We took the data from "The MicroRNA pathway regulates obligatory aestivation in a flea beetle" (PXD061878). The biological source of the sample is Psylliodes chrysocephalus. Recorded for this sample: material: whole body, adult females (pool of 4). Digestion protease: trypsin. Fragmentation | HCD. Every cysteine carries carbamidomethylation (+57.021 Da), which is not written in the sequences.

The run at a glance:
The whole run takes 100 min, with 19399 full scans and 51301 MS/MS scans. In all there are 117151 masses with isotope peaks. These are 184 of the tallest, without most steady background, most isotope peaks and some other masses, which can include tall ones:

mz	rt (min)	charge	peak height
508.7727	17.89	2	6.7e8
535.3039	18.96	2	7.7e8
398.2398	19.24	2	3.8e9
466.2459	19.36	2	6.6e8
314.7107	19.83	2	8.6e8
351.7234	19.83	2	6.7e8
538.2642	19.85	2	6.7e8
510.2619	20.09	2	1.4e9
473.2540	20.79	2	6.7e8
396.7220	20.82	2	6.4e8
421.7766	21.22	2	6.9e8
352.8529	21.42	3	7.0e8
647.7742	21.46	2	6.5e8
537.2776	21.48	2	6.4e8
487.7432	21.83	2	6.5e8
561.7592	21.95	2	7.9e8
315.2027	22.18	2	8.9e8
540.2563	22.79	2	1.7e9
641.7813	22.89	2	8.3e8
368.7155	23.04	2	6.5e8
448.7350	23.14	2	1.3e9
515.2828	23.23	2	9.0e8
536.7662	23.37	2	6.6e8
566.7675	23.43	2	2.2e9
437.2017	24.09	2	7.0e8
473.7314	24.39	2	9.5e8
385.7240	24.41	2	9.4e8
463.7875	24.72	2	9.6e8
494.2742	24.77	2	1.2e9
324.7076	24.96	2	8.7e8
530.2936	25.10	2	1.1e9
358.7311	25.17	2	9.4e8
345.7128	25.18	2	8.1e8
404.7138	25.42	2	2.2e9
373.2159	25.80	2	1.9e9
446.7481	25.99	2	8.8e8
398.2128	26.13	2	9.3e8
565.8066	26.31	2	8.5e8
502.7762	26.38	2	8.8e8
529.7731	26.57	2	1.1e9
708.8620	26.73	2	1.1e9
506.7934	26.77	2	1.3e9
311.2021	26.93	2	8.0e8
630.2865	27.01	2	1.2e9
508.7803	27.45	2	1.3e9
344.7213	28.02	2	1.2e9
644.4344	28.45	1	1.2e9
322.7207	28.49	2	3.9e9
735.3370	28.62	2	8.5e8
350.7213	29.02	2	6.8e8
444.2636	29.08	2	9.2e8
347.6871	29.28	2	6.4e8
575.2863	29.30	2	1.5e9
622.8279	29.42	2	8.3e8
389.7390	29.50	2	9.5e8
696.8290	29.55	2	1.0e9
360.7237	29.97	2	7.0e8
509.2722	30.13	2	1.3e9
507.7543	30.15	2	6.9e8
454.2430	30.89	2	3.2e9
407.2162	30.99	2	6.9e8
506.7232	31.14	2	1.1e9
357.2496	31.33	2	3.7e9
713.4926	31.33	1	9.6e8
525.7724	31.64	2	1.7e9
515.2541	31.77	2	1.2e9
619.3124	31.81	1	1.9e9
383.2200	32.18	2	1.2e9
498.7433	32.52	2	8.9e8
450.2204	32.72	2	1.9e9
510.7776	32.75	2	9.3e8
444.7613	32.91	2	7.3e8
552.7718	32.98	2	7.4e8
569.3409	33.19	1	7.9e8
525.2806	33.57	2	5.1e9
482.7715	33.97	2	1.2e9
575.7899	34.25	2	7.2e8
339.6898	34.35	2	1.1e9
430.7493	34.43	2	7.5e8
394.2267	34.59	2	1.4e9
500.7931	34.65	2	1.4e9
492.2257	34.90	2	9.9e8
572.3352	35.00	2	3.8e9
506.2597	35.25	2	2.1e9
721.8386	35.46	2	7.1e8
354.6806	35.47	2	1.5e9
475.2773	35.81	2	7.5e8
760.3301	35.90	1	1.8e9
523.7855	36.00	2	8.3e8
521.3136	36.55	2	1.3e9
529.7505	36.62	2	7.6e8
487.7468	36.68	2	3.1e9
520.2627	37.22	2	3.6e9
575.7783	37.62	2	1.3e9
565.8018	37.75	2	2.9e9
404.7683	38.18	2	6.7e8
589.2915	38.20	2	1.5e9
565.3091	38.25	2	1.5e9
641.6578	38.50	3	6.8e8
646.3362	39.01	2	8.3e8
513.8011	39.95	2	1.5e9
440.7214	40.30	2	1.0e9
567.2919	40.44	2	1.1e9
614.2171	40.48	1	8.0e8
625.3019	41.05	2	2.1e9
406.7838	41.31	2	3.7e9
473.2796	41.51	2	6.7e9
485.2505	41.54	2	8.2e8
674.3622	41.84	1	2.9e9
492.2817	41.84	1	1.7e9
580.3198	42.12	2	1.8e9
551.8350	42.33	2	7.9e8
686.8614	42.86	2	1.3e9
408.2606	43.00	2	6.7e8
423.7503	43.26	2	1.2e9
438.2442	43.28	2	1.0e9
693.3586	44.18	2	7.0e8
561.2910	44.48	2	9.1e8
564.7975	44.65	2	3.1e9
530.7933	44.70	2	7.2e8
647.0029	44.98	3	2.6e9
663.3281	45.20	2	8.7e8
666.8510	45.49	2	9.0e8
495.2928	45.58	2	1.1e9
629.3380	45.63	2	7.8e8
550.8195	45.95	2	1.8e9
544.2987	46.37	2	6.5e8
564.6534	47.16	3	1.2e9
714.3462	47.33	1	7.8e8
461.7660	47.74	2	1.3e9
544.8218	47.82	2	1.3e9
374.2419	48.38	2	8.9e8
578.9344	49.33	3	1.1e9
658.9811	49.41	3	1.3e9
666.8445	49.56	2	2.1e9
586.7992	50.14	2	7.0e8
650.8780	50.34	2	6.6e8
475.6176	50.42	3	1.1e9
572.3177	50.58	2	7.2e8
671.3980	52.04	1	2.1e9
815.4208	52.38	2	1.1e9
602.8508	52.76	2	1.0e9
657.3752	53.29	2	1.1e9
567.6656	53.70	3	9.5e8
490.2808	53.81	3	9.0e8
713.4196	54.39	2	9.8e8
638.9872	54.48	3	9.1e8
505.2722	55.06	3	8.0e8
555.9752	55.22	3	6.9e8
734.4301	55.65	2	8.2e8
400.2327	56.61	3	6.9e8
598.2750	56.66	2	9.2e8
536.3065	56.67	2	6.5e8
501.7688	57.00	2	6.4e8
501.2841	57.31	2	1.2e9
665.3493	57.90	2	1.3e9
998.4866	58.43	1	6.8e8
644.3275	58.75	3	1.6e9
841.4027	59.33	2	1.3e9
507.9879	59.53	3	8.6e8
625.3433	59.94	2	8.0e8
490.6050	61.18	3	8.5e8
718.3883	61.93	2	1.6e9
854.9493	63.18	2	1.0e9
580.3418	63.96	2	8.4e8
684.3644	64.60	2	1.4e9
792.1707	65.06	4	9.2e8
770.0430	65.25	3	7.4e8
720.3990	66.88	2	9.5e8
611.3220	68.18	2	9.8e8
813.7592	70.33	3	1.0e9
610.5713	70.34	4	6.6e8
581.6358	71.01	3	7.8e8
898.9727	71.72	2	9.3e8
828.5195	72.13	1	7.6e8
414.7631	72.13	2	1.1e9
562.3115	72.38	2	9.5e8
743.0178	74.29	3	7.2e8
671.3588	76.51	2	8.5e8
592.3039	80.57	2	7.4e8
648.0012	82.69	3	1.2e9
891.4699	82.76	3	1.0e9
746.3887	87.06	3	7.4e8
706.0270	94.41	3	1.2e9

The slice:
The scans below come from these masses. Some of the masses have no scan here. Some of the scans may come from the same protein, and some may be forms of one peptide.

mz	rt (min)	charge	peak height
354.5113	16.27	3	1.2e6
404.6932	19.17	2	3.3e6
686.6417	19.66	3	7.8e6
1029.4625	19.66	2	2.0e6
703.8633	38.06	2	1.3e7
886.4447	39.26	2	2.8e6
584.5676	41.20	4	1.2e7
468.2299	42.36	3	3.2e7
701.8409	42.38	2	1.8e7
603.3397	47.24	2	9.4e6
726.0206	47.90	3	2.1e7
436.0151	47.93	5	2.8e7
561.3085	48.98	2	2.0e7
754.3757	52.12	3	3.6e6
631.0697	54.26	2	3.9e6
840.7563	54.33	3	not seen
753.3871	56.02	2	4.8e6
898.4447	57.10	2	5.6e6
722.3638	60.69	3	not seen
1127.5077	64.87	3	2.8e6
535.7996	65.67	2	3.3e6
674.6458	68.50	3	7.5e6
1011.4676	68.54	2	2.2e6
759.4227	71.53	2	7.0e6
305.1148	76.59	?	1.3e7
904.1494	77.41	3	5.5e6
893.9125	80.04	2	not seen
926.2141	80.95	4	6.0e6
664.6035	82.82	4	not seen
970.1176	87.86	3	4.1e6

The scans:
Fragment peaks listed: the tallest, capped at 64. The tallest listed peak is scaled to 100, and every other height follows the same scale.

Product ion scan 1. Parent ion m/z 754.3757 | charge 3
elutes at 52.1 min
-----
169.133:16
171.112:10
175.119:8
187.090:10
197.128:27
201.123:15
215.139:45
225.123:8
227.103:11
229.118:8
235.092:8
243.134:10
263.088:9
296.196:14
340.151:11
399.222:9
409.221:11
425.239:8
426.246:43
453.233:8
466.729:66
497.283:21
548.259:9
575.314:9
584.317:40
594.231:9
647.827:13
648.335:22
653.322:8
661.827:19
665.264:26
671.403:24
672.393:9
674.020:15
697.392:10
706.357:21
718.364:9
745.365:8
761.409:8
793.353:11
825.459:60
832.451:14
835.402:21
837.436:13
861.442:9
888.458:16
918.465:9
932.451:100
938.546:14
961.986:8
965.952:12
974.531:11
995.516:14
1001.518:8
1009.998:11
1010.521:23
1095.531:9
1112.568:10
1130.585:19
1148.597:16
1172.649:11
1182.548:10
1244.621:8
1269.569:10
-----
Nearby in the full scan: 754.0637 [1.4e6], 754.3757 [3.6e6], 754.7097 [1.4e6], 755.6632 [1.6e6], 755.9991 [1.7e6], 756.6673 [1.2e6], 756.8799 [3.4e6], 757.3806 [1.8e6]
Ranked matches:
  EIDIAVHTLSSYPEMNNSIK (90%)
Protein: Vacuolar protein sorting-associated protein 26 (PSYICH_LOCUS3159, A0A9P0CKE2)
Peak assignments:
m/z 215.139: a2+
m/z 225.123: b2-H2O+
m/z 243.134: b2+
m/z 340.151: b3-H2O+
m/z 409.221: int. AVHT
m/z 453.233: b4-H2O+
m/z 466.729: y8++
m/z 548.259: y9++
m/z 575.314: y5+
m/z 706.357: y6+
m/z 835.402: y7+
m/z 861.442: b8-H2O+
m/z 932.451: y8+
m/z 974.531: b9-H2O+
m/z 1009.998: y18++
m/z 1148.597: b11-H2O+
m/z 1182.548: y10+
m/z 1269.569: y11+
Likely interfering peptide: VALDLYAISQGTQK [z=2] - b2+ 171.112, b4+ 399.222, y6+ 648.335, y8+ 832.451, y9+ 995.516

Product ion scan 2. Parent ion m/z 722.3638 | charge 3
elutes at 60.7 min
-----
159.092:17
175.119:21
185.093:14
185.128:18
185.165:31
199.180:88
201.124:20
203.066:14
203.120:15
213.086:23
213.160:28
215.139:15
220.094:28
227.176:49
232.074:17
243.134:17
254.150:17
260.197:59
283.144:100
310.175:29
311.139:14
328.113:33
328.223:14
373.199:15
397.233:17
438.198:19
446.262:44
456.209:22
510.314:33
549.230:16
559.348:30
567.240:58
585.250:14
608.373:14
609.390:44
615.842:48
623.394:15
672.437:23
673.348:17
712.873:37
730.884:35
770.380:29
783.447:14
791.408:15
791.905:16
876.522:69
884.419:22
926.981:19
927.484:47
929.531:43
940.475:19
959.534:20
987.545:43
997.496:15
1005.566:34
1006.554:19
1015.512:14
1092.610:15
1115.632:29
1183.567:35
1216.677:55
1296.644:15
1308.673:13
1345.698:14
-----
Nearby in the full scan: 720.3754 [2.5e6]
Ranked matches:
  FYGTLCISEPVKDMVIYK selected as M+2 (40%)
Protein: Uncharacterized protein (PSYICH_LOCUS9059, A0A9P0CU43), if the peptide is right
Peak assignments:
m/z 283.144: a2+
m/z 310.175: y2+
m/z 311.139: b2+
m/z 791.408: y13++
m/z 791.905: y13++ M+1
m/z 926.981: y16++
m/z 927.484: y16++ M+1
m/z 1092.610: y9+
m/z 1308.673: y11+

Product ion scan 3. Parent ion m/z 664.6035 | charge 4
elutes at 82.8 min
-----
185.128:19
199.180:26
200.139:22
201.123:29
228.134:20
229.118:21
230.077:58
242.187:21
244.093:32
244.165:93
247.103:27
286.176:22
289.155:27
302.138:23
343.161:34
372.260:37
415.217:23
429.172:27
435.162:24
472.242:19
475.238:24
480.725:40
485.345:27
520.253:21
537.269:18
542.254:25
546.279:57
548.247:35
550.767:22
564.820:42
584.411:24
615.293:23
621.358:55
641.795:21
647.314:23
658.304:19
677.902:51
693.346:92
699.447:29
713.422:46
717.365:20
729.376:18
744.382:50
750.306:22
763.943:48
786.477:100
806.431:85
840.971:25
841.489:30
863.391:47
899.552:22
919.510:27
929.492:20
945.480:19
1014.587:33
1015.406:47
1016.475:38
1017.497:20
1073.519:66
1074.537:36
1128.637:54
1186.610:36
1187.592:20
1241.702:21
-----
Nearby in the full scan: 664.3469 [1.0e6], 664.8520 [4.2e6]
Ranked matches:
  GGDQAIDKDDLTALLNDLSDVLKPK selected as M+1 (99%)
Protein: Chitinase II/V-like catalytic domain-containing protein (PSYICH_LOCUS5929, A0A9P0GBD7)
Peak assignments:
m/z 230.077: b3+
m/z 244.165: y2+
m/z 286.176: int. LTA
m/z 343.161: int. LND
m/z 372.260: y3+
m/z 415.217: int. LSDV
m/z 429.172: b5+
m/z 472.242: int. IDKD
m/z 485.345: y4+
m/z 542.254: b6+
m/z 564.820: y10++
m/z 584.411: y5+
m/z 615.293: b12++
m/z 621.358: y11++
m/z 641.795: b13-H2O++
m/z 677.902: y12++
m/z 699.447: y6+
m/z 713.422: y13++
m/z 763.943: y14++
m/z 786.477: y7+
m/z 899.552: y8+
m/z 1014.587: y9+
m/z 1128.637: y10+
m/z 1241.702: y11+

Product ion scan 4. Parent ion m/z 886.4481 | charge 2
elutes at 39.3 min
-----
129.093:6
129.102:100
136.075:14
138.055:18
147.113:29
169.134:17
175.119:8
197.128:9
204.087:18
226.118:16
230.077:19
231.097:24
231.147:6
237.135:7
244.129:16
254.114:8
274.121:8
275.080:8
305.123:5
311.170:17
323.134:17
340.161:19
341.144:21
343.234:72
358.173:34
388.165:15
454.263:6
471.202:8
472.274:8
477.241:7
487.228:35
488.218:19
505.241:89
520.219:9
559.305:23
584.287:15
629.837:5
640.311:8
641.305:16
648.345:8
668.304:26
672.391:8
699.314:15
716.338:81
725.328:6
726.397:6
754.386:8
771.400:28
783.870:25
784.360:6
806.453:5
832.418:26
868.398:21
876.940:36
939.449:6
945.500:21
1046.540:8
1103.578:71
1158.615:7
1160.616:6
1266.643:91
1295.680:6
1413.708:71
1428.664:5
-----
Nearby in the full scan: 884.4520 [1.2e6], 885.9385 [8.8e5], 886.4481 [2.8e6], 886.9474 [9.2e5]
Ranked matches:
  NDKFYGTLCISEPVK selected as M+1 (90%)
Protein: Uncharacterized protein (PSYICH_LOCUS9059, A0A9P0CU43)
Peak assignments:
m/z 129.102: y1-H2O+
m/z 136.075: Imm-Y
m/z 147.113: y1+
m/z 169.134: int. PV-CO
m/z 197.128: int. PV
m/z 230.077: b2+
m/z 244.129: int. DK
m/z 274.121: int. LC
m/z 340.161: b3-H2O+
m/z 341.144: b3-NH3+
m/z 343.234: y3+
m/z 358.173: b3+
m/z 454.263: y4-H2O+
m/z 472.274: y4+
m/z 487.228: b4-H2O+
m/z 488.218: b4-NH3+
m/z 505.241: b4+
m/z 559.305: y5+
m/z 640.311: a5+
m/z 641.305: b11-H2O++
m/z 668.304: b5+
m/z 672.391: y6+
m/z 725.328: b6+
m/z 771.400: y13++
m/z 832.418: y7+
m/z 876.940: prec-H2O++
m/z 939.449: b8+
m/z 945.500: y8+
m/z 1046.540: y9+
m/z 1103.578: y10+
m/z 1266.643: y11+
m/z 1413.708: y12+
m/z 1428.664: b12+

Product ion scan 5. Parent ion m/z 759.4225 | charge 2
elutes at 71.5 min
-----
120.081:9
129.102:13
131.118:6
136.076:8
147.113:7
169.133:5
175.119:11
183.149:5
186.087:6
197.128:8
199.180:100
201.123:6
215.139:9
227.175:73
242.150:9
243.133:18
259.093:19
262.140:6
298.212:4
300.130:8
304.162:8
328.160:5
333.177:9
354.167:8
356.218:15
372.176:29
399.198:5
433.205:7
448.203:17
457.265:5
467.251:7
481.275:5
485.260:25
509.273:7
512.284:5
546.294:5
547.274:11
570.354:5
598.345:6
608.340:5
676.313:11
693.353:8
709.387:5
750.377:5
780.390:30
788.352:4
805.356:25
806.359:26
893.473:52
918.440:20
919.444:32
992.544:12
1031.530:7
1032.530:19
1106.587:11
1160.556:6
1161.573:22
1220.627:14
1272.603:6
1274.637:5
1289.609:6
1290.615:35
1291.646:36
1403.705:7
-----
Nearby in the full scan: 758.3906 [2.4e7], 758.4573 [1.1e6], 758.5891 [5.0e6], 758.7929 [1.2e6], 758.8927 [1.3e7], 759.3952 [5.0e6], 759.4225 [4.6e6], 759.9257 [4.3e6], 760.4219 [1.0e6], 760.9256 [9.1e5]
Ranked matches:
  ILANNVLSFIEER (99%)
Protein: Chitinase II/V-like catalytic domain-containing protein (PSYICH_LOCUS5929, A0A9P0GBD7)
Peak assignments:
m/z 120.081: Imm-F
m/z 175.119: y1+
m/z 186.087: int. AN
m/z 199.180: a2+
m/z 201.123: int. LS
m/z 215.139: int. IE-CO
m/z 227.175: b2+
m/z 243.133: int. IE
m/z 259.093: int. EE
m/z 298.212: b3+
m/z 300.130: int. ANN
m/z 304.162: y2+
m/z 328.160: int. NNV
m/z 354.167: int. IEE-H2O
m/z 372.176: int. IEE
m/z 399.198: int. ANNV
m/z 433.205: y3+
m/z 509.273: b5-NH3+
m/z 546.294: y4+
m/z 608.340: b6-NH3+
m/z 693.353: y5+
m/z 780.390: y6+
m/z 893.473: y7+
m/z 992.544: y8+
m/z 1106.587: y9+
m/z 1220.627: y10+
m/z 1274.637: y11-NH3+

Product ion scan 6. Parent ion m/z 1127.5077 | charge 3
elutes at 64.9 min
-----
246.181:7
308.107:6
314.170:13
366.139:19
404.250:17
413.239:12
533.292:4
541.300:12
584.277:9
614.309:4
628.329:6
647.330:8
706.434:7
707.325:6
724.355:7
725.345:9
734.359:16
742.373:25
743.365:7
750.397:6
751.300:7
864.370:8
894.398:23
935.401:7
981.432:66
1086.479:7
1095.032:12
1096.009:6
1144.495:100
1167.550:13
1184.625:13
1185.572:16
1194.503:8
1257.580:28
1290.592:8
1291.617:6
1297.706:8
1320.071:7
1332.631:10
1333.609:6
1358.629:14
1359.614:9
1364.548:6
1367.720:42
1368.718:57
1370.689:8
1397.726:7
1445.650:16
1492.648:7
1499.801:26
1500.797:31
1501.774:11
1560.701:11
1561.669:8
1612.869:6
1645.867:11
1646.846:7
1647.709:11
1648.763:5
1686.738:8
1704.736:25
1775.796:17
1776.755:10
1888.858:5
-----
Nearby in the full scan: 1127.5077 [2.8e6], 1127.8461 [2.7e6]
Ranked matches:
  LAEVQSNPCSVFCLAGSDSTIYSCSNEGTVK (99%)
Protein: Uncharacterized protein (PSYICH_LOCUS9059, A0A9P0CU43)
Peak assignments:
m/z 246.181: y2+
m/z 308.107: int. FC
m/z 314.170: b3+
m/z 404.250: y4+
m/z 413.239: b4+
m/z 533.292: y5+
m/z 541.300: b5+
m/z 628.329: b6+
m/z 647.330: y6+
m/z 724.355: b7-H2O+
m/z 725.345: b7-NH3+
m/z 734.359: y7+
m/z 742.373: b7+
m/z 894.398: y8+
m/z 981.432: y9+
m/z 1086.479: b10+
m/z 1144.495: y10+
m/z 1167.550: b11-H2O+
m/z 1185.572: b11+
m/z 1257.580: y11+
m/z 1320.071: y24++
m/z 1332.631: b12+
m/z 1358.629: y12+
m/z 1445.650: y13+
m/z 1492.648: b13+
m/z 1560.701: y14+
m/z 1647.709: y15+
m/z 1686.738: y16-H2O+
m/z 1704.736: y16+
m/z 1775.796: y17+
m/z 1888.858: y18+

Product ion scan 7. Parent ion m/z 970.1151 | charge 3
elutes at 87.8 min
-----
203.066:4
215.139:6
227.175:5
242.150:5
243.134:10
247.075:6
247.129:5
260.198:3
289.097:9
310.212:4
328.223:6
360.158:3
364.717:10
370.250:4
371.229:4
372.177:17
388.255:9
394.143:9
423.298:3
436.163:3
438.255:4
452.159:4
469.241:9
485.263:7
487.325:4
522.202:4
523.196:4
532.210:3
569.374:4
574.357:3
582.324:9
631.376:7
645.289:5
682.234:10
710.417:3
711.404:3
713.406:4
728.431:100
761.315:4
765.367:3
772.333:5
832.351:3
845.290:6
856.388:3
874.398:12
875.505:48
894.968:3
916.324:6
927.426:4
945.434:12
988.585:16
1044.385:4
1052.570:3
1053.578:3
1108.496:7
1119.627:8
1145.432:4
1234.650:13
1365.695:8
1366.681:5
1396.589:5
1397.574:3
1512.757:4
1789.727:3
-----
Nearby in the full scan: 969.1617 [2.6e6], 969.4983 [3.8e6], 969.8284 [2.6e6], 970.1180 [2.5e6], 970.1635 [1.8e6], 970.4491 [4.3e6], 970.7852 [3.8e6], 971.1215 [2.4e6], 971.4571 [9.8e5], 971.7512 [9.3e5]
Ranked matches:
  IEELCTGAAYCQFMDMLFPGSVQLK (99%)
Protein: Microtubule-associated protein RP/EB family member 1 (PSYICH_LOCUS1335, A0A9P0CF06)
Peak assignments:
m/z 215.139: a2+
m/z 242.150: int. QL
m/z 243.134: b2+
m/z 247.075: int. MD
m/z 260.198: y2+
m/z 289.097: int. CQ
m/z 360.158: int. DML
m/z 364.717: y7++
m/z 371.229: y3-NH3+
m/z 372.177: b3+
m/z 388.255: y3+
m/z 394.143: int. FMD
m/z 436.163: int. CQF
m/z 438.255: y8++
m/z 452.159: int. YCQ
m/z 469.241: int. PGSVQ
m/z 485.263: b4+
m/z 487.325: y4+
m/z 522.202: int. QFMD
m/z 523.196: int. AYCQ
m/z 532.210: int. EELC
m/z 574.357: y5+
m/z 582.324: int. PGSVQL
m/z 631.376: y6+
m/z 645.289: b5+
m/z 710.417: y7-H2O+
m/z 711.404: y7-NH3+
m/z 728.431: y7+
m/z 856.388: b8-H2O+
m/z 874.398: b8+
m/z 875.505: y8+
m/z 927.426: b9-H2O+
m/z 945.434: b9+
m/z 988.585: y9+
m/z 1108.496: b10+
m/z 1119.627: y10+
m/z 1234.650: y11+
m/z 1365.695: y12+
m/z 1396.589: b12+
m/z 1512.757: y13+
m/z 1789.727: b15+

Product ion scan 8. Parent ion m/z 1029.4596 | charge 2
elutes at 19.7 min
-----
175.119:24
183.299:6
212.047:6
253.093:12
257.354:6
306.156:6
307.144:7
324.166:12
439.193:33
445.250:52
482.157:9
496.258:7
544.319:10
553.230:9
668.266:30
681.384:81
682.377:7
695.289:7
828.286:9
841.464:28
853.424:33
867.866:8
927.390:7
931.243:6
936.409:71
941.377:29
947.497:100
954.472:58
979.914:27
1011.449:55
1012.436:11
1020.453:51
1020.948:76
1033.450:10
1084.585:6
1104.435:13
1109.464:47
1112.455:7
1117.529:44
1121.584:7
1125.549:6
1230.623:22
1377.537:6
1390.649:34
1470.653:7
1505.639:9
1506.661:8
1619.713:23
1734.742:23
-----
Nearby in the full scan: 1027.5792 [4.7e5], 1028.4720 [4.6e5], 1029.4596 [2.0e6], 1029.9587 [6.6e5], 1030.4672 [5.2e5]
Ranked matches:
  VSHDNDCLYTGDHVGNVR (99%)
Protein: Uncharacterized protein (PSYICH_LOCUS9059, A0A9P0CU43)
Peak assignments:
m/z 175.119: y1+
m/z 253.093: int. HD
m/z 306.156: b3-H2O+
m/z 324.166: b3+
m/z 439.193: b4+
m/z 445.250: y4+
m/z 544.319: y5+
m/z 553.230: b5+
m/z 668.266: b6+
m/z 681.384: y6+
m/z 828.286: b7+
m/z 853.424: y8+
m/z 867.866: y15++
m/z 927.390: y16-H2O++
m/z 936.409: y16++
m/z 941.377: b8+
m/z 954.472: y9+
m/z 979.914: y17++
m/z 1020.453: prec-H2O++
m/z 1020.948: prec-NH3++
m/z 1104.435: b9+
m/z 1117.529: y10+
m/z 1230.623: y11+
m/z 1377.537: b12+
m/z 1390.649: y12+
m/z 1619.713: y14+
m/z 1734.742: y15+

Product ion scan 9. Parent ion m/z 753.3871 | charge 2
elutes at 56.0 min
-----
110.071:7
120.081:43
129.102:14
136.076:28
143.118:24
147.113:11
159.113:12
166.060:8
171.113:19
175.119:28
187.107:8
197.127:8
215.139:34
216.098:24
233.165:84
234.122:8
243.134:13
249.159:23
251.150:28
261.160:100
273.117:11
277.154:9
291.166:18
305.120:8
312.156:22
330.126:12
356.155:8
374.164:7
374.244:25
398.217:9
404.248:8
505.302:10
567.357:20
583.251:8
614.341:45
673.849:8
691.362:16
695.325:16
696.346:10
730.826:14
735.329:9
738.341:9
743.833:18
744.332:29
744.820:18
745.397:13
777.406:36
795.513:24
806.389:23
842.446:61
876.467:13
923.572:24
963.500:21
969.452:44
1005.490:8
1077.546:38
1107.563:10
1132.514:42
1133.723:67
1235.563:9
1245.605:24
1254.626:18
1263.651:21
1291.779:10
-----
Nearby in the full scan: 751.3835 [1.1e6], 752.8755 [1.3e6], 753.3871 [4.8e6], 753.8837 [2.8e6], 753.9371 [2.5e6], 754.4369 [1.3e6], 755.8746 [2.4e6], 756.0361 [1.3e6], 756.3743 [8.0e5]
Ranked matches:
  LFLYYDGETISGK (90%)
Protein: Vacuolar protein sorting-associated protein 26 (PSYICH_LOCUS3159, A0A9P0CKE2)
Peak assignments:
m/z 120.081: Imm-F
m/z 129.102: y1-H2O+
m/z 136.076: Imm-Y
m/z 147.113: y1+
m/z 187.107: y2-NH3+
m/z 233.165: a2+
m/z 261.160: b2+
m/z 291.166: y3+
m/z 374.244: b3+
m/z 404.248: y4+
m/z 505.302: y5+
m/z 691.362: y7+
m/z 806.389: y8+
m/z 969.452: y9+
m/z 1132.514: y10+
m/z 1245.605: y11+

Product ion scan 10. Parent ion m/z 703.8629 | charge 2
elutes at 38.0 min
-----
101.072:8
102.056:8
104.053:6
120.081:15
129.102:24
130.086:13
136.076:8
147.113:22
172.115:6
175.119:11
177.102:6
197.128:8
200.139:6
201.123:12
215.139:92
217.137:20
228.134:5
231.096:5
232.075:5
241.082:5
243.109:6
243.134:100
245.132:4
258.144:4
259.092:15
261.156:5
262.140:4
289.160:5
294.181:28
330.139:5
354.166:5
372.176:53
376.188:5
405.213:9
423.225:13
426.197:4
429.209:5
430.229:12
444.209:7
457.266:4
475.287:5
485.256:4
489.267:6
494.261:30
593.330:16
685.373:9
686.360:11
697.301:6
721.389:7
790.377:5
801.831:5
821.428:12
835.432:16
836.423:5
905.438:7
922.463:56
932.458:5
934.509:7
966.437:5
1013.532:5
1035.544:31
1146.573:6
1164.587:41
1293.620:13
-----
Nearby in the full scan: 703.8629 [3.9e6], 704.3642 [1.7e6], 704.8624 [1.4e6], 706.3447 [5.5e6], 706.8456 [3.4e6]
Ranked matches:
  IEELSNQVAEFK (99%)
Protein: Microtubule-associated protein RP/EB family member 1 (PSYICH_LOCUS1335, A0A9P0CF06)
Peak assignments:
m/z 101.072: Imm-Q
m/z 102.056: Imm-E
m/z 120.081: Imm-F
m/z 129.102: y1-H2O+
m/z 130.086: y1-NH3+
m/z 147.113: y1+
m/z 200.139: int. QV-CO
m/z 201.123: int. LS
m/z 215.139: a2+
m/z 228.134: int. QV
m/z 231.096: int. EE-CO
m/z 241.082: int. EE-H2O
m/z 243.109: int. NQ
m/z 243.134: b2+
m/z 259.092: int. EE
m/z 294.181: y2+
m/z 330.139: int. SNQ
m/z 354.166: b3-H2O+
m/z 372.176: b3+
m/z 405.213: y3-H2O+
m/z 423.225: y3+
m/z 429.209: int. SNQV
m/z 444.209: int. ELSN
m/z 457.266: a4+
m/z 485.256: b4+
m/z 494.261: y4+
m/z 593.330: y5+
m/z 721.389: y6+
m/z 835.432: y7+
m/z 905.438: y8-NH3+
m/z 922.463: y8+
m/z 1035.544: y9+
m/z 1146.573: y10-H2O+
m/z 1164.587: y10+
m/z 1293.620: y11+

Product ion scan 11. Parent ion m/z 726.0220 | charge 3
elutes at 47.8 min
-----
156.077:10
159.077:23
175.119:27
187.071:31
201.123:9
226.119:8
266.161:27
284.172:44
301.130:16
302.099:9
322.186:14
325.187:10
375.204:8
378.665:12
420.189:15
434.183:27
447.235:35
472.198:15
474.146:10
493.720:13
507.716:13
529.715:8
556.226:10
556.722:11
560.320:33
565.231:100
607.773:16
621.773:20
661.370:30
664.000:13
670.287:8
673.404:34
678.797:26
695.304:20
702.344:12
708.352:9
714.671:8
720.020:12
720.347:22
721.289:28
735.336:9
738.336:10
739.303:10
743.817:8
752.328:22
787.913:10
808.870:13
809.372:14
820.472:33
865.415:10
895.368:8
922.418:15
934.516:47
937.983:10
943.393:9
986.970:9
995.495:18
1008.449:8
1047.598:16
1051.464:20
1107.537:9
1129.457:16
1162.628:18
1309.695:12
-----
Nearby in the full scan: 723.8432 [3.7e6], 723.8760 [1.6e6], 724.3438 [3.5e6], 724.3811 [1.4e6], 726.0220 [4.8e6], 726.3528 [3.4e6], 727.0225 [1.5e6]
Ranked matches:
  ADDGDKHQFDINFLLYHK (99%)
Protein: Uncharacterized protein (PSYICH_LOCUS9059, A0A9P0CU43)
Peak assignments:
m/z 159.077: a2+
m/z 187.071: b2+
m/z 266.161: y2-H2O+
m/z 284.172: y2+
m/z 301.130: int. YH
m/z 302.099: b3+
m/z 375.204: int. INF
m/z 434.183: b8++
m/z 447.235: y3+
m/z 474.146: b5+
m/z 507.716: b9++
m/z 556.226: b10-H2O++
m/z 556.722: b10-NH3++
m/z 560.320: y4+
m/z 565.231: b10++
m/z 621.773: b11++
m/z 664.000: y16+++
m/z 670.287: b12-NH3++
m/z 673.404: y5+
m/z 678.797: b12++
m/z 702.344: y17+++
m/z 720.020: prec-H2O+++
m/z 720.347: prec-NH3+++
m/z 721.289: b7-H2O+
m/z 739.303: b7+
m/z 743.817: b13-NH3++
m/z 752.328: b13++
m/z 787.913: y12++
m/z 808.870: b14++
m/z 809.372: b14++ M+1
m/z 820.472: y6+
m/z 865.415: b15++
m/z 934.516: y7+
m/z 937.983: y15++
m/z 995.495: y16++
m/z 1047.598: y8+
m/z 1129.457: b10+
m/z 1162.628: y9+
m/z 1309.695: y10+

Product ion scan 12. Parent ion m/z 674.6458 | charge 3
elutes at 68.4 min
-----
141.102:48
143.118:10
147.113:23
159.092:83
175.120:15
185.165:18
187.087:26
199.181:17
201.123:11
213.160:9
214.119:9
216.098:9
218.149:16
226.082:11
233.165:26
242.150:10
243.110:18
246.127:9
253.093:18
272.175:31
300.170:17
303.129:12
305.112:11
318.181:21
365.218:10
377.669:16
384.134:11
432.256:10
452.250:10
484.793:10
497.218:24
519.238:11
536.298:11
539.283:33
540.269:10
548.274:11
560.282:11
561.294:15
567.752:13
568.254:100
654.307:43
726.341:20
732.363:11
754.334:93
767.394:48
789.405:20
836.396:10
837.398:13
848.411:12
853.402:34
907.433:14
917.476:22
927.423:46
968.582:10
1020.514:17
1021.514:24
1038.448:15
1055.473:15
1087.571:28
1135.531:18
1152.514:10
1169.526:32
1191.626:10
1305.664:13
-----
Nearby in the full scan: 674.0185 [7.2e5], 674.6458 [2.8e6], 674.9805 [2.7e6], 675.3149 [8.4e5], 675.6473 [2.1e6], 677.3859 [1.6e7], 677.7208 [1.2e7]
Ranked matches:
  HDMLAWVNQCLDSSFAK (99%)
Protein: Microtubule-associated protein RP/EB family member 1 (PSYICH_LOCUS1335, A0A9P0CF06)
Peak assignments:
m/z 147.113: y1+
m/z 159.092: Imm-W
m/z 201.123: y2-NH3+
m/z 214.119: int. VN
m/z 218.149: y2+
m/z 243.110: int. NQ
m/z 253.093: b2+
m/z 365.218: y3+
m/z 377.669: b6++
m/z 384.134: b3+
m/z 452.250: y4+
m/z 497.218: b4+
m/z 519.238: y9-H2O++
m/z 539.283: y5+
m/z 568.254: b5+
m/z 654.307: y6+
m/z 726.341: a6+
m/z 754.334: b6+
m/z 767.394: y7+
m/z 853.402: b7+
m/z 927.423: y8+
m/z 1038.448: y9-NH3+
m/z 1055.473: y9+
m/z 1169.526: y10+

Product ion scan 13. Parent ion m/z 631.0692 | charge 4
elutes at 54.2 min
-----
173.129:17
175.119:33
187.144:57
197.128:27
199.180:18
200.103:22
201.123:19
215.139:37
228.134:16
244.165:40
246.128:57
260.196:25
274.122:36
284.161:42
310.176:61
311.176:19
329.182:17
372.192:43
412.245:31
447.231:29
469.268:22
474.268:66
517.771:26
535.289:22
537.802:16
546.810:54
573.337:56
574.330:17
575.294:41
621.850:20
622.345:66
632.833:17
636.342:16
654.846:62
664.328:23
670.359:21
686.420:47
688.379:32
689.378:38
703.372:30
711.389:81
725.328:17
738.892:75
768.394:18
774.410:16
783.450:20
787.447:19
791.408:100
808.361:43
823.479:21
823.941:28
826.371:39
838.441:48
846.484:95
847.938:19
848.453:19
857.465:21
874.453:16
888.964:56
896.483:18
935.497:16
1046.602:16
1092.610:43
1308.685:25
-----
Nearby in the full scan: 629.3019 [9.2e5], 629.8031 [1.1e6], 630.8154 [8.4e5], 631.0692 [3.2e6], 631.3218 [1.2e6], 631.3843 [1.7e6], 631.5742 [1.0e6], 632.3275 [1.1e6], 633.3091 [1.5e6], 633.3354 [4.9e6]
Ranked matches:
  NDKFYGTLCISEPVKDMVIYK selected as M+1 (90%)
Protein: Uncharacterized protein (PSYICH_LOCUS9059, A0A9P0CU43)
Peak assignments:
m/z 310.176: y2+
m/z 537.802: y9-H2O++
m/z 546.810: y9++
m/z 636.342: y5-NH3+
m/z 654.846: y11++
m/z 670.359: int. PVKDMV
m/z 711.389: y12++
m/z 725.328: b6+
m/z 768.394: y6+
m/z 791.408: y13++
m/z 808.361: b7-H2O+
m/z 826.371: b7+
m/z 847.938: y14++
m/z 896.483: y7+
m/z 1092.610: y9+
m/z 1308.685: y11+

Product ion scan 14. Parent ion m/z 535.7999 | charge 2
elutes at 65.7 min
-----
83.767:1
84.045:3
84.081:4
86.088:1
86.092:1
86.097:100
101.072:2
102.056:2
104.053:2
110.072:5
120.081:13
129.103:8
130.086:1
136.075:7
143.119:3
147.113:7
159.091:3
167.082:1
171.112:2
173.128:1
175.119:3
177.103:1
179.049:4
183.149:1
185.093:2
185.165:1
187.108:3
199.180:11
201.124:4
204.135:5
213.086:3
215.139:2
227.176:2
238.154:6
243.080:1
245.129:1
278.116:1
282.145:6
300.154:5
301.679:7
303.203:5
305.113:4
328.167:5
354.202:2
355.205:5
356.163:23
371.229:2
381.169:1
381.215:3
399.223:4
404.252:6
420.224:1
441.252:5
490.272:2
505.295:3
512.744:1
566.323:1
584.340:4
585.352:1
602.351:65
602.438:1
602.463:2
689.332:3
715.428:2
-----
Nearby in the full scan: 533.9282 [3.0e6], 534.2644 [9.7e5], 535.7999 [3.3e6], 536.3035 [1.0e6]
Ranked matches:
  [Gln->pyro-Glu]-QMLIPTTVGK (99%)
Protein: Lysosome-associated membrane glycoprotein 5 (PSYICH_LOCUS13709, A0A9P0D7H6)
Peak assignments:
m/z 84.045: a1+
m/z 84.081: Imm-K-NH3
m/z 86.097: Imm-L/I
m/z 101.072: Imm-Q
m/z 104.053: Imm-M
m/z 129.103: y1-H2O+
m/z 130.086: y1-NH3+
m/z 147.113: y1+
m/z 173.128: int. TV-CO
m/z 187.108: y2-NH3+
m/z 199.180: int. LI-CO
m/z 201.124: int. TV
m/z 204.135: y2+
m/z 227.176: int. LI
m/z 243.080: b2+
m/z 282.145: int. PTT-H2O
m/z 300.154: int. PTT
m/z 301.679: y6++
m/z 303.203: y3+
m/z 328.167: a3+
m/z 356.163: b3+
m/z 399.223: int. PTTV
m/z 404.252: y4+
m/z 505.295: y5+
m/z 584.340: y6-H2O+
m/z 602.351: y6+
m/z 715.428: y7+

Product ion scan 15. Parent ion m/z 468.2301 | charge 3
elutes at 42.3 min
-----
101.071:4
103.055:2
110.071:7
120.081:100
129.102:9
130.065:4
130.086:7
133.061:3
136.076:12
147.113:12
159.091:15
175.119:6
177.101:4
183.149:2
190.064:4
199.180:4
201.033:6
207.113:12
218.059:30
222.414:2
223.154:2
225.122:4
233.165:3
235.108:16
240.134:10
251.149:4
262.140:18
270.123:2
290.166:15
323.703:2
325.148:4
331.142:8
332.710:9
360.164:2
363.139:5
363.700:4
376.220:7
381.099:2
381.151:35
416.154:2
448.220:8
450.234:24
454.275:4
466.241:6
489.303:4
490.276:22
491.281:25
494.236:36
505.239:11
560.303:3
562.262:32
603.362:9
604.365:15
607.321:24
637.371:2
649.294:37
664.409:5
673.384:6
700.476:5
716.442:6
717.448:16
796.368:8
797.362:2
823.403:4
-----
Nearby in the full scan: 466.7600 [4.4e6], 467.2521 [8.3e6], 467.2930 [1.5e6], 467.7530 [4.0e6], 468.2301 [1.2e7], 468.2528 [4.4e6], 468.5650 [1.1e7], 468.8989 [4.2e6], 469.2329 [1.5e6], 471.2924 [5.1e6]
Ranked matches:
  DQHILFSGGWDK (99%)
Protein: Uncharacterized protein (PSYICH_LOCUS9059, A0A9P0CU43)
Peak assignments:
m/z 101.071: Imm-Q
m/z 110.071: Imm-H
m/z 120.081: Imm-F
m/z 129.102: y1-H2O+
m/z 130.086: y1-NH3+
m/z 147.113: y1+
m/z 159.091: Imm-W
m/z 207.113: int. FS-CO
m/z 223.154: int. HI-CO
m/z 235.108: int. FS
m/z 251.149: int. HI
m/z 262.140: y2+
m/z 325.148: y6++
m/z 363.139: b3-H2O+
m/z 381.151: b3+
m/z 416.154: int. GGWD
m/z 448.220: y3+
m/z 466.241: a4+
m/z 494.236: b4+
m/z 505.239: y4+
m/z 562.262: y5+
m/z 607.321: b5+
m/z 649.294: y6+
m/z 796.368: y7+
m/z 823.403: b7-H2O+
Likely interfering peptide: GCILPFAR [z=2] - y1+ 175.119, b2+ 218.059, b3+ 331.142, y4+ 490.276, y5+ 603.362, y6+ 716.442

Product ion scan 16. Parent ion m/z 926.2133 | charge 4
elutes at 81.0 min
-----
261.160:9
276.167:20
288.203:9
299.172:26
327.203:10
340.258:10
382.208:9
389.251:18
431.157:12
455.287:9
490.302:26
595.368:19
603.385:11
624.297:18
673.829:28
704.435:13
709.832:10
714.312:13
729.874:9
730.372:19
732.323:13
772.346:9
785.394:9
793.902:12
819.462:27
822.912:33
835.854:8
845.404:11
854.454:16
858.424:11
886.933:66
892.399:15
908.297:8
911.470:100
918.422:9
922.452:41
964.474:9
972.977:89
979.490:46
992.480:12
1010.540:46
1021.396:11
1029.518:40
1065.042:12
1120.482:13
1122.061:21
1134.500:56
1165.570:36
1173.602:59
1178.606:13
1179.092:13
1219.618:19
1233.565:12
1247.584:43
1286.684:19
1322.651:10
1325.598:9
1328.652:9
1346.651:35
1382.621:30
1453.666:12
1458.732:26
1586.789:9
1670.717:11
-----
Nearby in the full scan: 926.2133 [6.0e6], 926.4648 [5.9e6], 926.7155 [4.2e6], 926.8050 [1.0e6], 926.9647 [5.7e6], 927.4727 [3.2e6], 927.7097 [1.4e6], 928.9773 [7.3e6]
Ranked matches:
  LILDSSCETDIVINAITAGEQGDIYVGGSDGHIIR (99%)
Protein: Uncharacterized protein (PSYICH_LOCUS9059, A0A9P0CU43)
Peak assignments:
m/z 288.203: y2+
m/z 299.172: int. INA
m/z 327.203: int. VIN
m/z 340.258: b3+
m/z 455.287: b4+
m/z 595.368: y5+
m/z 729.874: y14++
m/z 785.394: y15-NH3++
m/z 793.902: y15++
m/z 854.454: y8+
m/z 858.424: y16++
m/z 886.933: y17++
m/z 911.470: y9+
m/z 918.422: b8+
m/z 922.452: y18++
m/z 972.977: y19++
m/z 1010.540: y10+
m/z 1029.518: y20++
m/z 1065.042: y21++
m/z 1122.061: y22++
m/z 1134.500: b10+
m/z 1173.602: y11+
m/z 1178.606: y23++
m/z 1219.618: y24-NH3++
m/z 1247.584: b11+
m/z 1286.684: y12+
m/z 1328.652: b12-H2O+
m/z 1346.651: b12+
m/z 1458.732: y14+
m/z 1586.789: y15+

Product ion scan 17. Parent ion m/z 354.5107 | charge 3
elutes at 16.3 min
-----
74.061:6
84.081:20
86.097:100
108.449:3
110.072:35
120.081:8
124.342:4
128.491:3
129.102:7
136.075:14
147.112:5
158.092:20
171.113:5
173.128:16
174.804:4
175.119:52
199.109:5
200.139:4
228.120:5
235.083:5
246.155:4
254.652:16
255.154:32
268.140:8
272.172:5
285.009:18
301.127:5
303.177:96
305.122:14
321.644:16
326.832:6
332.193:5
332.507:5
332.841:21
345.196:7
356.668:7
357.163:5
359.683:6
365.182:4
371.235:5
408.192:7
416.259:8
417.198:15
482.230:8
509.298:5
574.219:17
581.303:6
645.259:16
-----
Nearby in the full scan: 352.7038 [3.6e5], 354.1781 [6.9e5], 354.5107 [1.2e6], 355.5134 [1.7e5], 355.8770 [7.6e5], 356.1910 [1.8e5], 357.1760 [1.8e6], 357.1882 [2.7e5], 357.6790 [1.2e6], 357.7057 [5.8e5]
Ranked matches:
  GTHYDALGAR selected as M+1 (98%)
Protein: Microtubule-associated protein RP/EB family member 1 (PSYICH_LOCUS1335, A0A9P0CF06)
Peak assignments:
m/z 74.061: Imm-T
m/z 86.097: Imm-L/I
m/z 110.072: Imm-H
m/z 136.075: Imm-Y
m/z 158.092: y1-NH3+
m/z 171.113: int. LG
m/z 175.119: y1+
m/z 246.155: y2+
m/z 268.140: a3+
m/z 301.127: int. HY
m/z 303.177: y3+
m/z 408.192: b8++
m/z 416.259: y4+
m/z 574.219: b5+
m/z 645.259: b6+

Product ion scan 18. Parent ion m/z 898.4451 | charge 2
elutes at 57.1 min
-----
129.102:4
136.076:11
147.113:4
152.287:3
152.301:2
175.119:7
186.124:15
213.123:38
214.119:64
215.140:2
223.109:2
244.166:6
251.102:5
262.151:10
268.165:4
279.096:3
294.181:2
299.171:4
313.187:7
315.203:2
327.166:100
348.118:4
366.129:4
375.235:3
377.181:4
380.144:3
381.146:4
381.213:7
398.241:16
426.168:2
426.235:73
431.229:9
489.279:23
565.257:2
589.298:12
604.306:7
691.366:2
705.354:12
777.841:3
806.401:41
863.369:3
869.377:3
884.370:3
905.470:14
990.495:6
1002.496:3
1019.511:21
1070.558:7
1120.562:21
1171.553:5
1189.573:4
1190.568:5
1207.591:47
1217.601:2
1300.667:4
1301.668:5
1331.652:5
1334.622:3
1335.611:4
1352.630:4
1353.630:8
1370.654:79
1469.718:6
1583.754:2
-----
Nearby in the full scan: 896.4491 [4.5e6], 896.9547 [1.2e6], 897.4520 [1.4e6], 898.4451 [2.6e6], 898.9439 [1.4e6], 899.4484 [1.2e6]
Ranked matches:
  [Acetyl]-AVNVYSTNVTTDNLSR (99%)
Protein: Microtubule-associated protein RP/EB family member 1 (PSYICH_LOCUS1335, A0A9P0CF06)
Peak assignments:
m/z 136.076: Imm-Y
m/z 175.119: y1+
m/z 186.124: int. VN-CO
m/z 213.123: b2+
m/z 214.119: int. VN
m/z 223.109: int. YS-CO
m/z 251.102: int. YS
m/z 262.151: y2+
m/z 299.171: a3+
m/z 313.187: int. VNV
m/z 327.166: b3+
m/z 375.235: y3+
m/z 377.181: int. NVY
m/z 398.241: a4+
m/z 426.235: b4+
m/z 489.279: y4+
m/z 589.298: b5+
m/z 604.306: y5+
m/z 705.354: y6+
m/z 806.401: y7+
m/z 905.470: y8+
m/z 990.495: b9+
m/z 1019.511: y9+
m/z 1120.562: y10+
m/z 1189.573: y11-H2O+
m/z 1190.568: y11-NH3+
m/z 1207.591: y11+
m/z 1353.630: y12-NH3+
m/z 1370.654: y12+
m/z 1469.718: y13+
m/z 1583.754: y14+

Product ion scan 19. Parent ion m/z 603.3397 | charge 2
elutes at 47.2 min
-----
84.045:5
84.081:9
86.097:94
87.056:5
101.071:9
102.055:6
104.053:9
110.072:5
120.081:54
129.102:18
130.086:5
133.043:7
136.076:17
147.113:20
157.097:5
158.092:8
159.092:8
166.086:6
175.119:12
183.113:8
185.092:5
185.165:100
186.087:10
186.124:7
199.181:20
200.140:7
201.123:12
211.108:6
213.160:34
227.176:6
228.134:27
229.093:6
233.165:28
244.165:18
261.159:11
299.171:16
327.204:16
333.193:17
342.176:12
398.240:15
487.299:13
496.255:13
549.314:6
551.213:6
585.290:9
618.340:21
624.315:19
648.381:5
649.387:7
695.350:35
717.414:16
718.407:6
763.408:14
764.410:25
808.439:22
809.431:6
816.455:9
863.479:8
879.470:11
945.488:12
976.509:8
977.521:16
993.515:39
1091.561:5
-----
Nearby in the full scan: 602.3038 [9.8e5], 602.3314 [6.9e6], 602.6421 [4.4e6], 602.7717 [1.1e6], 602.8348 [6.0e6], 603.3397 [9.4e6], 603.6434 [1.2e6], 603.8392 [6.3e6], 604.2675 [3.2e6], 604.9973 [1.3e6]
Ranked matches:
  VINALAGAYWK (99%)
Protein: Uncharacterized protein (PSYICH_LOCUS9059, A0A9P0CU43)
Peak assignments:
m/z 84.081: Imm-K-NH3
m/z 86.097: Imm-L/I
m/z 87.056: Imm-N
m/z 129.102: y1-H2O+
m/z 130.086: y1-NH3+
m/z 136.076: Imm-Y
m/z 147.113: y1+
m/z 158.092: int. NA-CO
m/z 159.092: Imm-W
m/z 185.165: a2+
m/z 186.087: int. NA
m/z 200.140: int. IN-CO
m/z 213.160: b2+
m/z 228.134: int. IN
m/z 299.171: int. INA
m/z 327.204: b3+
m/z 333.193: y2+
m/z 398.240: b4+
m/z 496.255: y3+
m/z 624.315: y5+
m/z 695.350: y6+
m/z 808.439: y7+
m/z 879.470: y8+
m/z 993.515: y9+

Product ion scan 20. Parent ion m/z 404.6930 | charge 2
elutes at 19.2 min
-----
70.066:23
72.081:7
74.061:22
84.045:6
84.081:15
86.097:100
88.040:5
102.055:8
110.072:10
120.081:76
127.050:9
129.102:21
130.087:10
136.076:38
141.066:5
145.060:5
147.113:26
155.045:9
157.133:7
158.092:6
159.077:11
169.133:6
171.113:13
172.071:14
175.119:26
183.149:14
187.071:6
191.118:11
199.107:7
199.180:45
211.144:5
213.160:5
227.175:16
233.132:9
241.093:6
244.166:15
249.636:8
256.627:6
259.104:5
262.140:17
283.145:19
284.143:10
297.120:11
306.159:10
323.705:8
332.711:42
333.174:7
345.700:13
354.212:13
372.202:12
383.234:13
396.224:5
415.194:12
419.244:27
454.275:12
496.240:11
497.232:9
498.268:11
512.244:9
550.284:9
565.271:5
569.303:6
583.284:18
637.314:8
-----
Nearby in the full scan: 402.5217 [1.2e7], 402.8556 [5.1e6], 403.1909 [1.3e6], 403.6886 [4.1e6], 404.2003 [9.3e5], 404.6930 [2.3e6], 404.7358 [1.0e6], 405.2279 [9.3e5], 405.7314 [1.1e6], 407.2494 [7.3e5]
Ranked matches:
  GNSMLMR (99%)
Protein: Microtubule-associated protein RP/EB family member 1 (PSYICH_LOCUS1335, A0A9P0CF06)
Peak assignments:
m/z 86.097: Imm-L/I
m/z 155.045: b2-NH3+
m/z 158.092: y1-NH3+
m/z 172.071: b2+
m/z 175.119: y1+
m/z 241.093: b3-H2O+
m/z 259.104: b3+
m/z 306.159: y2+
m/z 419.244: y3+
m/z 550.284: y4+
m/z 637.314: y5+

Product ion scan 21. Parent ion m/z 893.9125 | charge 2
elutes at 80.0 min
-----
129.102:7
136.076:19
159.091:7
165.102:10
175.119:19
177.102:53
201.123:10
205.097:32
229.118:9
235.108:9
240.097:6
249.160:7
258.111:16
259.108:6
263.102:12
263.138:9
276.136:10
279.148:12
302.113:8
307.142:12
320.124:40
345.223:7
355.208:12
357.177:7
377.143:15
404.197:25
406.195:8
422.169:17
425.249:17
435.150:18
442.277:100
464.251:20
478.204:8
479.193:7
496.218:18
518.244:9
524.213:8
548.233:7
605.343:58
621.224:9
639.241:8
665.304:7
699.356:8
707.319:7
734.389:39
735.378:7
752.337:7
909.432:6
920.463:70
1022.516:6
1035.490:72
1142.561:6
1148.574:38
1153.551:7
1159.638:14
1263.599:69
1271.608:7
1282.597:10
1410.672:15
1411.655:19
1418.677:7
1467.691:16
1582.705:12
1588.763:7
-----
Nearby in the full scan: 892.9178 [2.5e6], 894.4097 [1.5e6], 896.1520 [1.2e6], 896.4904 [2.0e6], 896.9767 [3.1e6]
Ranked matches:
  GFDGFDLDWEYPGLR (90%)
Protein: Chitinase II/V-like catalytic domain-containing protein (PSYICH_LOCUS5929, A0A9P0GBD7)
Peak assignments:
m/z 136.076: Imm-Y
m/z 159.091: Imm-W
m/z 175.119: y1+
m/z 177.102: a2+
m/z 201.123: int. DL-CO
m/z 205.097: b2+
m/z 229.118: int. DL
m/z 235.108: int. FD-CO
m/z 263.102: int. FD
m/z 302.113: b3-H2O+
m/z 320.124: b3+
m/z 345.223: y3+
m/z 377.143: b4+
m/z 425.249: y4-NH3+
m/z 435.150: int. DGFD
m/z 442.277: y4+
m/z 479.193: int. WEY
m/z 496.218: a5+
m/z 518.244: y8++
m/z 524.213: b5+
m/z 605.343: y5+
m/z 621.224: b6-H2O+
m/z 639.241: b6+
m/z 734.389: y6+
m/z 920.463: y7+
m/z 1035.490: y8+
m/z 1148.574: y9+
m/z 1263.599: y10+
m/z 1410.672: y11+
m/z 1467.691: y12+
m/z 1582.705: y13+

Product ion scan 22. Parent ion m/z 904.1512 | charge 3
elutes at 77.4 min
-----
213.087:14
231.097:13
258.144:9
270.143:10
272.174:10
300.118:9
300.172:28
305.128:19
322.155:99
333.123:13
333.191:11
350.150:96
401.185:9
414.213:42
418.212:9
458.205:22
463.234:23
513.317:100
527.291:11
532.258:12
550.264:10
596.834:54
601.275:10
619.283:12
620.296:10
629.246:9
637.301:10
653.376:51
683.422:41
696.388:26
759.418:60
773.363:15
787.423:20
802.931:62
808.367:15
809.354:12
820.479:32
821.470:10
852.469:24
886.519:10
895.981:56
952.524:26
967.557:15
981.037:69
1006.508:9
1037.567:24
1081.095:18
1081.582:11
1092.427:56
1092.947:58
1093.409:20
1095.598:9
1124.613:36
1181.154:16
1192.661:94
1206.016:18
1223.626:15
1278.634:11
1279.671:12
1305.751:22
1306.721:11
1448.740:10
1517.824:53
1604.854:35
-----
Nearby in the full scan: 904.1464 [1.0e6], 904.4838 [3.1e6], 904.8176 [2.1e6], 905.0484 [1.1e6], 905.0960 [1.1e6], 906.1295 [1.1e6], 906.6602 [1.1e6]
Ranked matches:
  WYISSLGLSVSPDLPQFHGIPIQR (99%)
Protein: Lysosome-associated membrane glycoprotein 5 (PSYICH_LOCUS13709, A0A9P0D7H6)
Peak assignments:
m/z 213.087: int. PD
m/z 258.144: int. SLG
m/z 300.118: int. SPD
m/z 322.155: a2+
m/z 350.150: b2+
m/z 463.234: b3+
m/z 513.317: y4+
m/z 532.258: b4-H2O+
m/z 550.264: b4+
m/z 596.834: y10++
m/z 619.283: b5-H2O+
m/z 637.301: b5+
m/z 653.376: y11++
m/z 683.422: y6+
m/z 759.418: y13++
m/z 802.931: y14++
m/z 820.479: y7+
m/z 852.469: y15++
m/z 895.981: y16++
m/z 952.524: y17++
m/z 967.557: y8+
m/z 981.037: y18++
m/z 1037.567: y19++
m/z 1081.095: y20++
m/z 1095.598: y9+
m/z 1124.613: y21++
m/z 1181.154: y22++
m/z 1192.661: y10+
m/z 1305.751: y11+
m/z 1517.824: y13+
m/z 1604.854: y14+

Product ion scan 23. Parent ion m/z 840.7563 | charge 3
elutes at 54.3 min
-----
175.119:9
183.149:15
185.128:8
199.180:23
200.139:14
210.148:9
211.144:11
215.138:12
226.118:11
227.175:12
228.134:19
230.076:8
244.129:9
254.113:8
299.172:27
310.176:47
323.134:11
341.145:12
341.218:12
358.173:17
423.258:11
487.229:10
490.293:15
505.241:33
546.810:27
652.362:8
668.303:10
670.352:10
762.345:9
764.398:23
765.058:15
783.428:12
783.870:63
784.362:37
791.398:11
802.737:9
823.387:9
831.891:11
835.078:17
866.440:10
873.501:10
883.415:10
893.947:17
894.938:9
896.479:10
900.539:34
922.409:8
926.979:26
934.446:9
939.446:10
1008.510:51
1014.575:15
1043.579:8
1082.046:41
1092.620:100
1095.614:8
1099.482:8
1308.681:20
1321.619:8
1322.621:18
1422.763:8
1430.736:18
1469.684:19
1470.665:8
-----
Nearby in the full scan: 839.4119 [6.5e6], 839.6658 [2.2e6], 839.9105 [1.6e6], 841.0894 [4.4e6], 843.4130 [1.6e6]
Ranked matches:
  NDKFYGTLCISEPVKDMVIYK (99%)
Protein: Uncharacterized protein (PSYICH_LOCUS9059, A0A9P0CU43)
Peak assignments:
m/z 215.138: int. TL
m/z 230.076: b2+
m/z 244.129: int. DK
m/z 310.176: y2+
m/z 341.145: b3-NH3+
m/z 358.173: b3+
m/z 423.258: y3+
m/z 487.229: b4-H2O+
m/z 505.241: b4+
m/z 546.810: y9++
m/z 668.303: b5+
m/z 764.398: y19+++
m/z 791.398: y13++
m/z 802.737: y20+++
m/z 835.078: prec-NH3+++
m/z 896.479: y7+
m/z 926.979: y16++
m/z 934.446: b16++
m/z 939.446: b8+
m/z 1008.510: y17++
m/z 1082.046: y18++
m/z 1092.620: y9+
m/z 1099.482: b9+
m/z 1308.681: y11+

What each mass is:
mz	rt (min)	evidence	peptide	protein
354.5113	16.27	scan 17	GTHYDALGAR selected as M+1	Microtubule-associated protein RP/EB family member 1 (A0A9P0CF06)
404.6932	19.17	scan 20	GNSMLMR	Microtubule-associated protein RP/EB family member 1 (A0A9P0CF06)
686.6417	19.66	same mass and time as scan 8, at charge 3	VSHDNDCLYTGDHVGNVR	Uncharacterized protein (A0A9P0CU43)
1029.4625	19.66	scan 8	VSHDNDCLYTGDHVGNVR	Uncharacterized protein (A0A9P0CU43)
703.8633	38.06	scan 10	IEELSNQVAEFK	Microtubule-associated protein RP/EB family member 1 (A0A9P0CF06)
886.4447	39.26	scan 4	NDKFYGTLCISEPVK selected as M+1	Uncharacterized protein (A0A9P0CU43)
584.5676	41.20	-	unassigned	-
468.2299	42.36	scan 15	DQHILFSGGWDK	Uncharacterized protein (A0A9P0CU43)
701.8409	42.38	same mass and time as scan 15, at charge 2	DQHILFSGGWDK	Uncharacterized protein (A0A9P0CU43)
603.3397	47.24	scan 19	VINALAGAYWK	Uncharacterized protein (A0A9P0CU43)
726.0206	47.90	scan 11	ADDGDKHQFDINFLLYHK	Uncharacterized protein (A0A9P0CU43)
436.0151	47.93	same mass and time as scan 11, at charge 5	ADDGDKHQFDINFLLYHK	Uncharacterized protein (A0A9P0CU43)
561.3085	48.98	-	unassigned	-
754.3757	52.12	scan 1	EIDIAVHTLSSYPEMNNSIK	Vacuolar protein sorting-associated protein 26 (A0A9P0CKE2)
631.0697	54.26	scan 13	NDKFYGTLCISEPVKDMVIYK selected as M+1	Uncharacterized protein (A0A9P0CU43)
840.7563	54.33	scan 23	NDKFYGTLCISEPVKDMVIYK	Uncharacterized protein (A0A9P0CU43)
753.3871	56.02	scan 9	LFLYYDGETISGK	Vacuolar protein sorting-associated protein 26 (A0A9P0CKE2)
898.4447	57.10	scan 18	[Acetyl]-AVNVYSTNVTTDNLSR	Microtubule-associated protein RP/EB family member 1 (A0A9P0CF06)
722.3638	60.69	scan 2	FYGTLCISEPVKDMVIYK selected as M+2 (only a guess)	Uncharacterized protein (A0A9P0CU43), if the peptide is right
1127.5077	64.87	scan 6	LAEVQSNPCSVFCLAGSDSTIYSCSNEGTVK	Uncharacterized protein (A0A9P0CU43)
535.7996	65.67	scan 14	[Gln->pyro-Glu]-QMLIPTTVGK	Lysosome-associated membrane glycoprotein 5 (A0A9P0D7H6)
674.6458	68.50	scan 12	HDMLAWVNQCLDSSFAK	Microtubule-associated protein RP/EB family member 1 (A0A9P0CF06)
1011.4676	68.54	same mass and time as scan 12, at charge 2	HDMLAWVNQCLDSSFAK	Microtubule-associated protein RP/EB family member 1 (A0A9P0CF06)
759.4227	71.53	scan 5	ILANNVLSFIEER	Chitinase II/V-like catalytic domain-containing protein (A0A9P0GBD7)
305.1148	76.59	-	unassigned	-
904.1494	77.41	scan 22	WYISSLGLSVSPDLPQFHGIPIQR	Lysosome-associated membrane glycoprotein 5 (A0A9P0D7H6)
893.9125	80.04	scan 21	GFDGFDLDWEYPGLR	Chitinase II/V-like catalytic domain-containing protein (A0A9P0GBD7)
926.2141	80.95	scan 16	LILDSSCETDIVINAITAGEQGDIYVGGSDGHIIR	Uncharacterized protein (A0A9P0CU43)
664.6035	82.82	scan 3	GGDQAIDKDDLTALLNDLSDVLKPK selected as M+1	Chitinase II/V-like catalytic domain-containing protein (A0A9P0GBD7)
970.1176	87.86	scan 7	IEELCTGAAYCQFMDMLFPGSVQLK	Microtubule-associated protein RP/EB family member 1 (A0A9P0CF06)

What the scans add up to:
- Scans 1 and 9: 2 peptides of Vacuolar protein sorting-associated protein 26 (PSYICH_LOCUS3159, A0A9P0CKE2). These scans cover residues 37-49 and 144-163 of its 395 residues.
- Scans 3, 5 and 21: 3 peptides of Chitinase II/V-like catalytic domain-containing protein (PSYICH_LOCUS5929, A0A9P0GBD7). These scans cover residues 127-179 of its 392 residues.
- Scans 4, 6, 8, 11, 13, 15, 16, 19 and 23: 8 peptides of Uncharacterized protein (PSYICH_LOCUS9059, A0A9P0CU43). These scans cover residues 9-26, 48-78, 102-119, 123-143, 221-243 and 255-289 of its 293 residues. Scan 2 may belong here too.
- Scans 7, 10, 12, 17, 18 and 20: 6 peptides of Microtubule-associated protein RP/EB family member 1 (PSYICH_LOCUS1335, A0A9P0CF06). These scans cover residues 2-59, 121-130, 145-151 and 203-214 of its 277 residues.
- Scans 14 and 22: 2 peptides of Lysosome-associated membrane glycoprotein 5 (PSYICH_LOCUS13709, A0A9P0D7H6). These scans cover residues 148-171 and 181-190 of its 287 residues.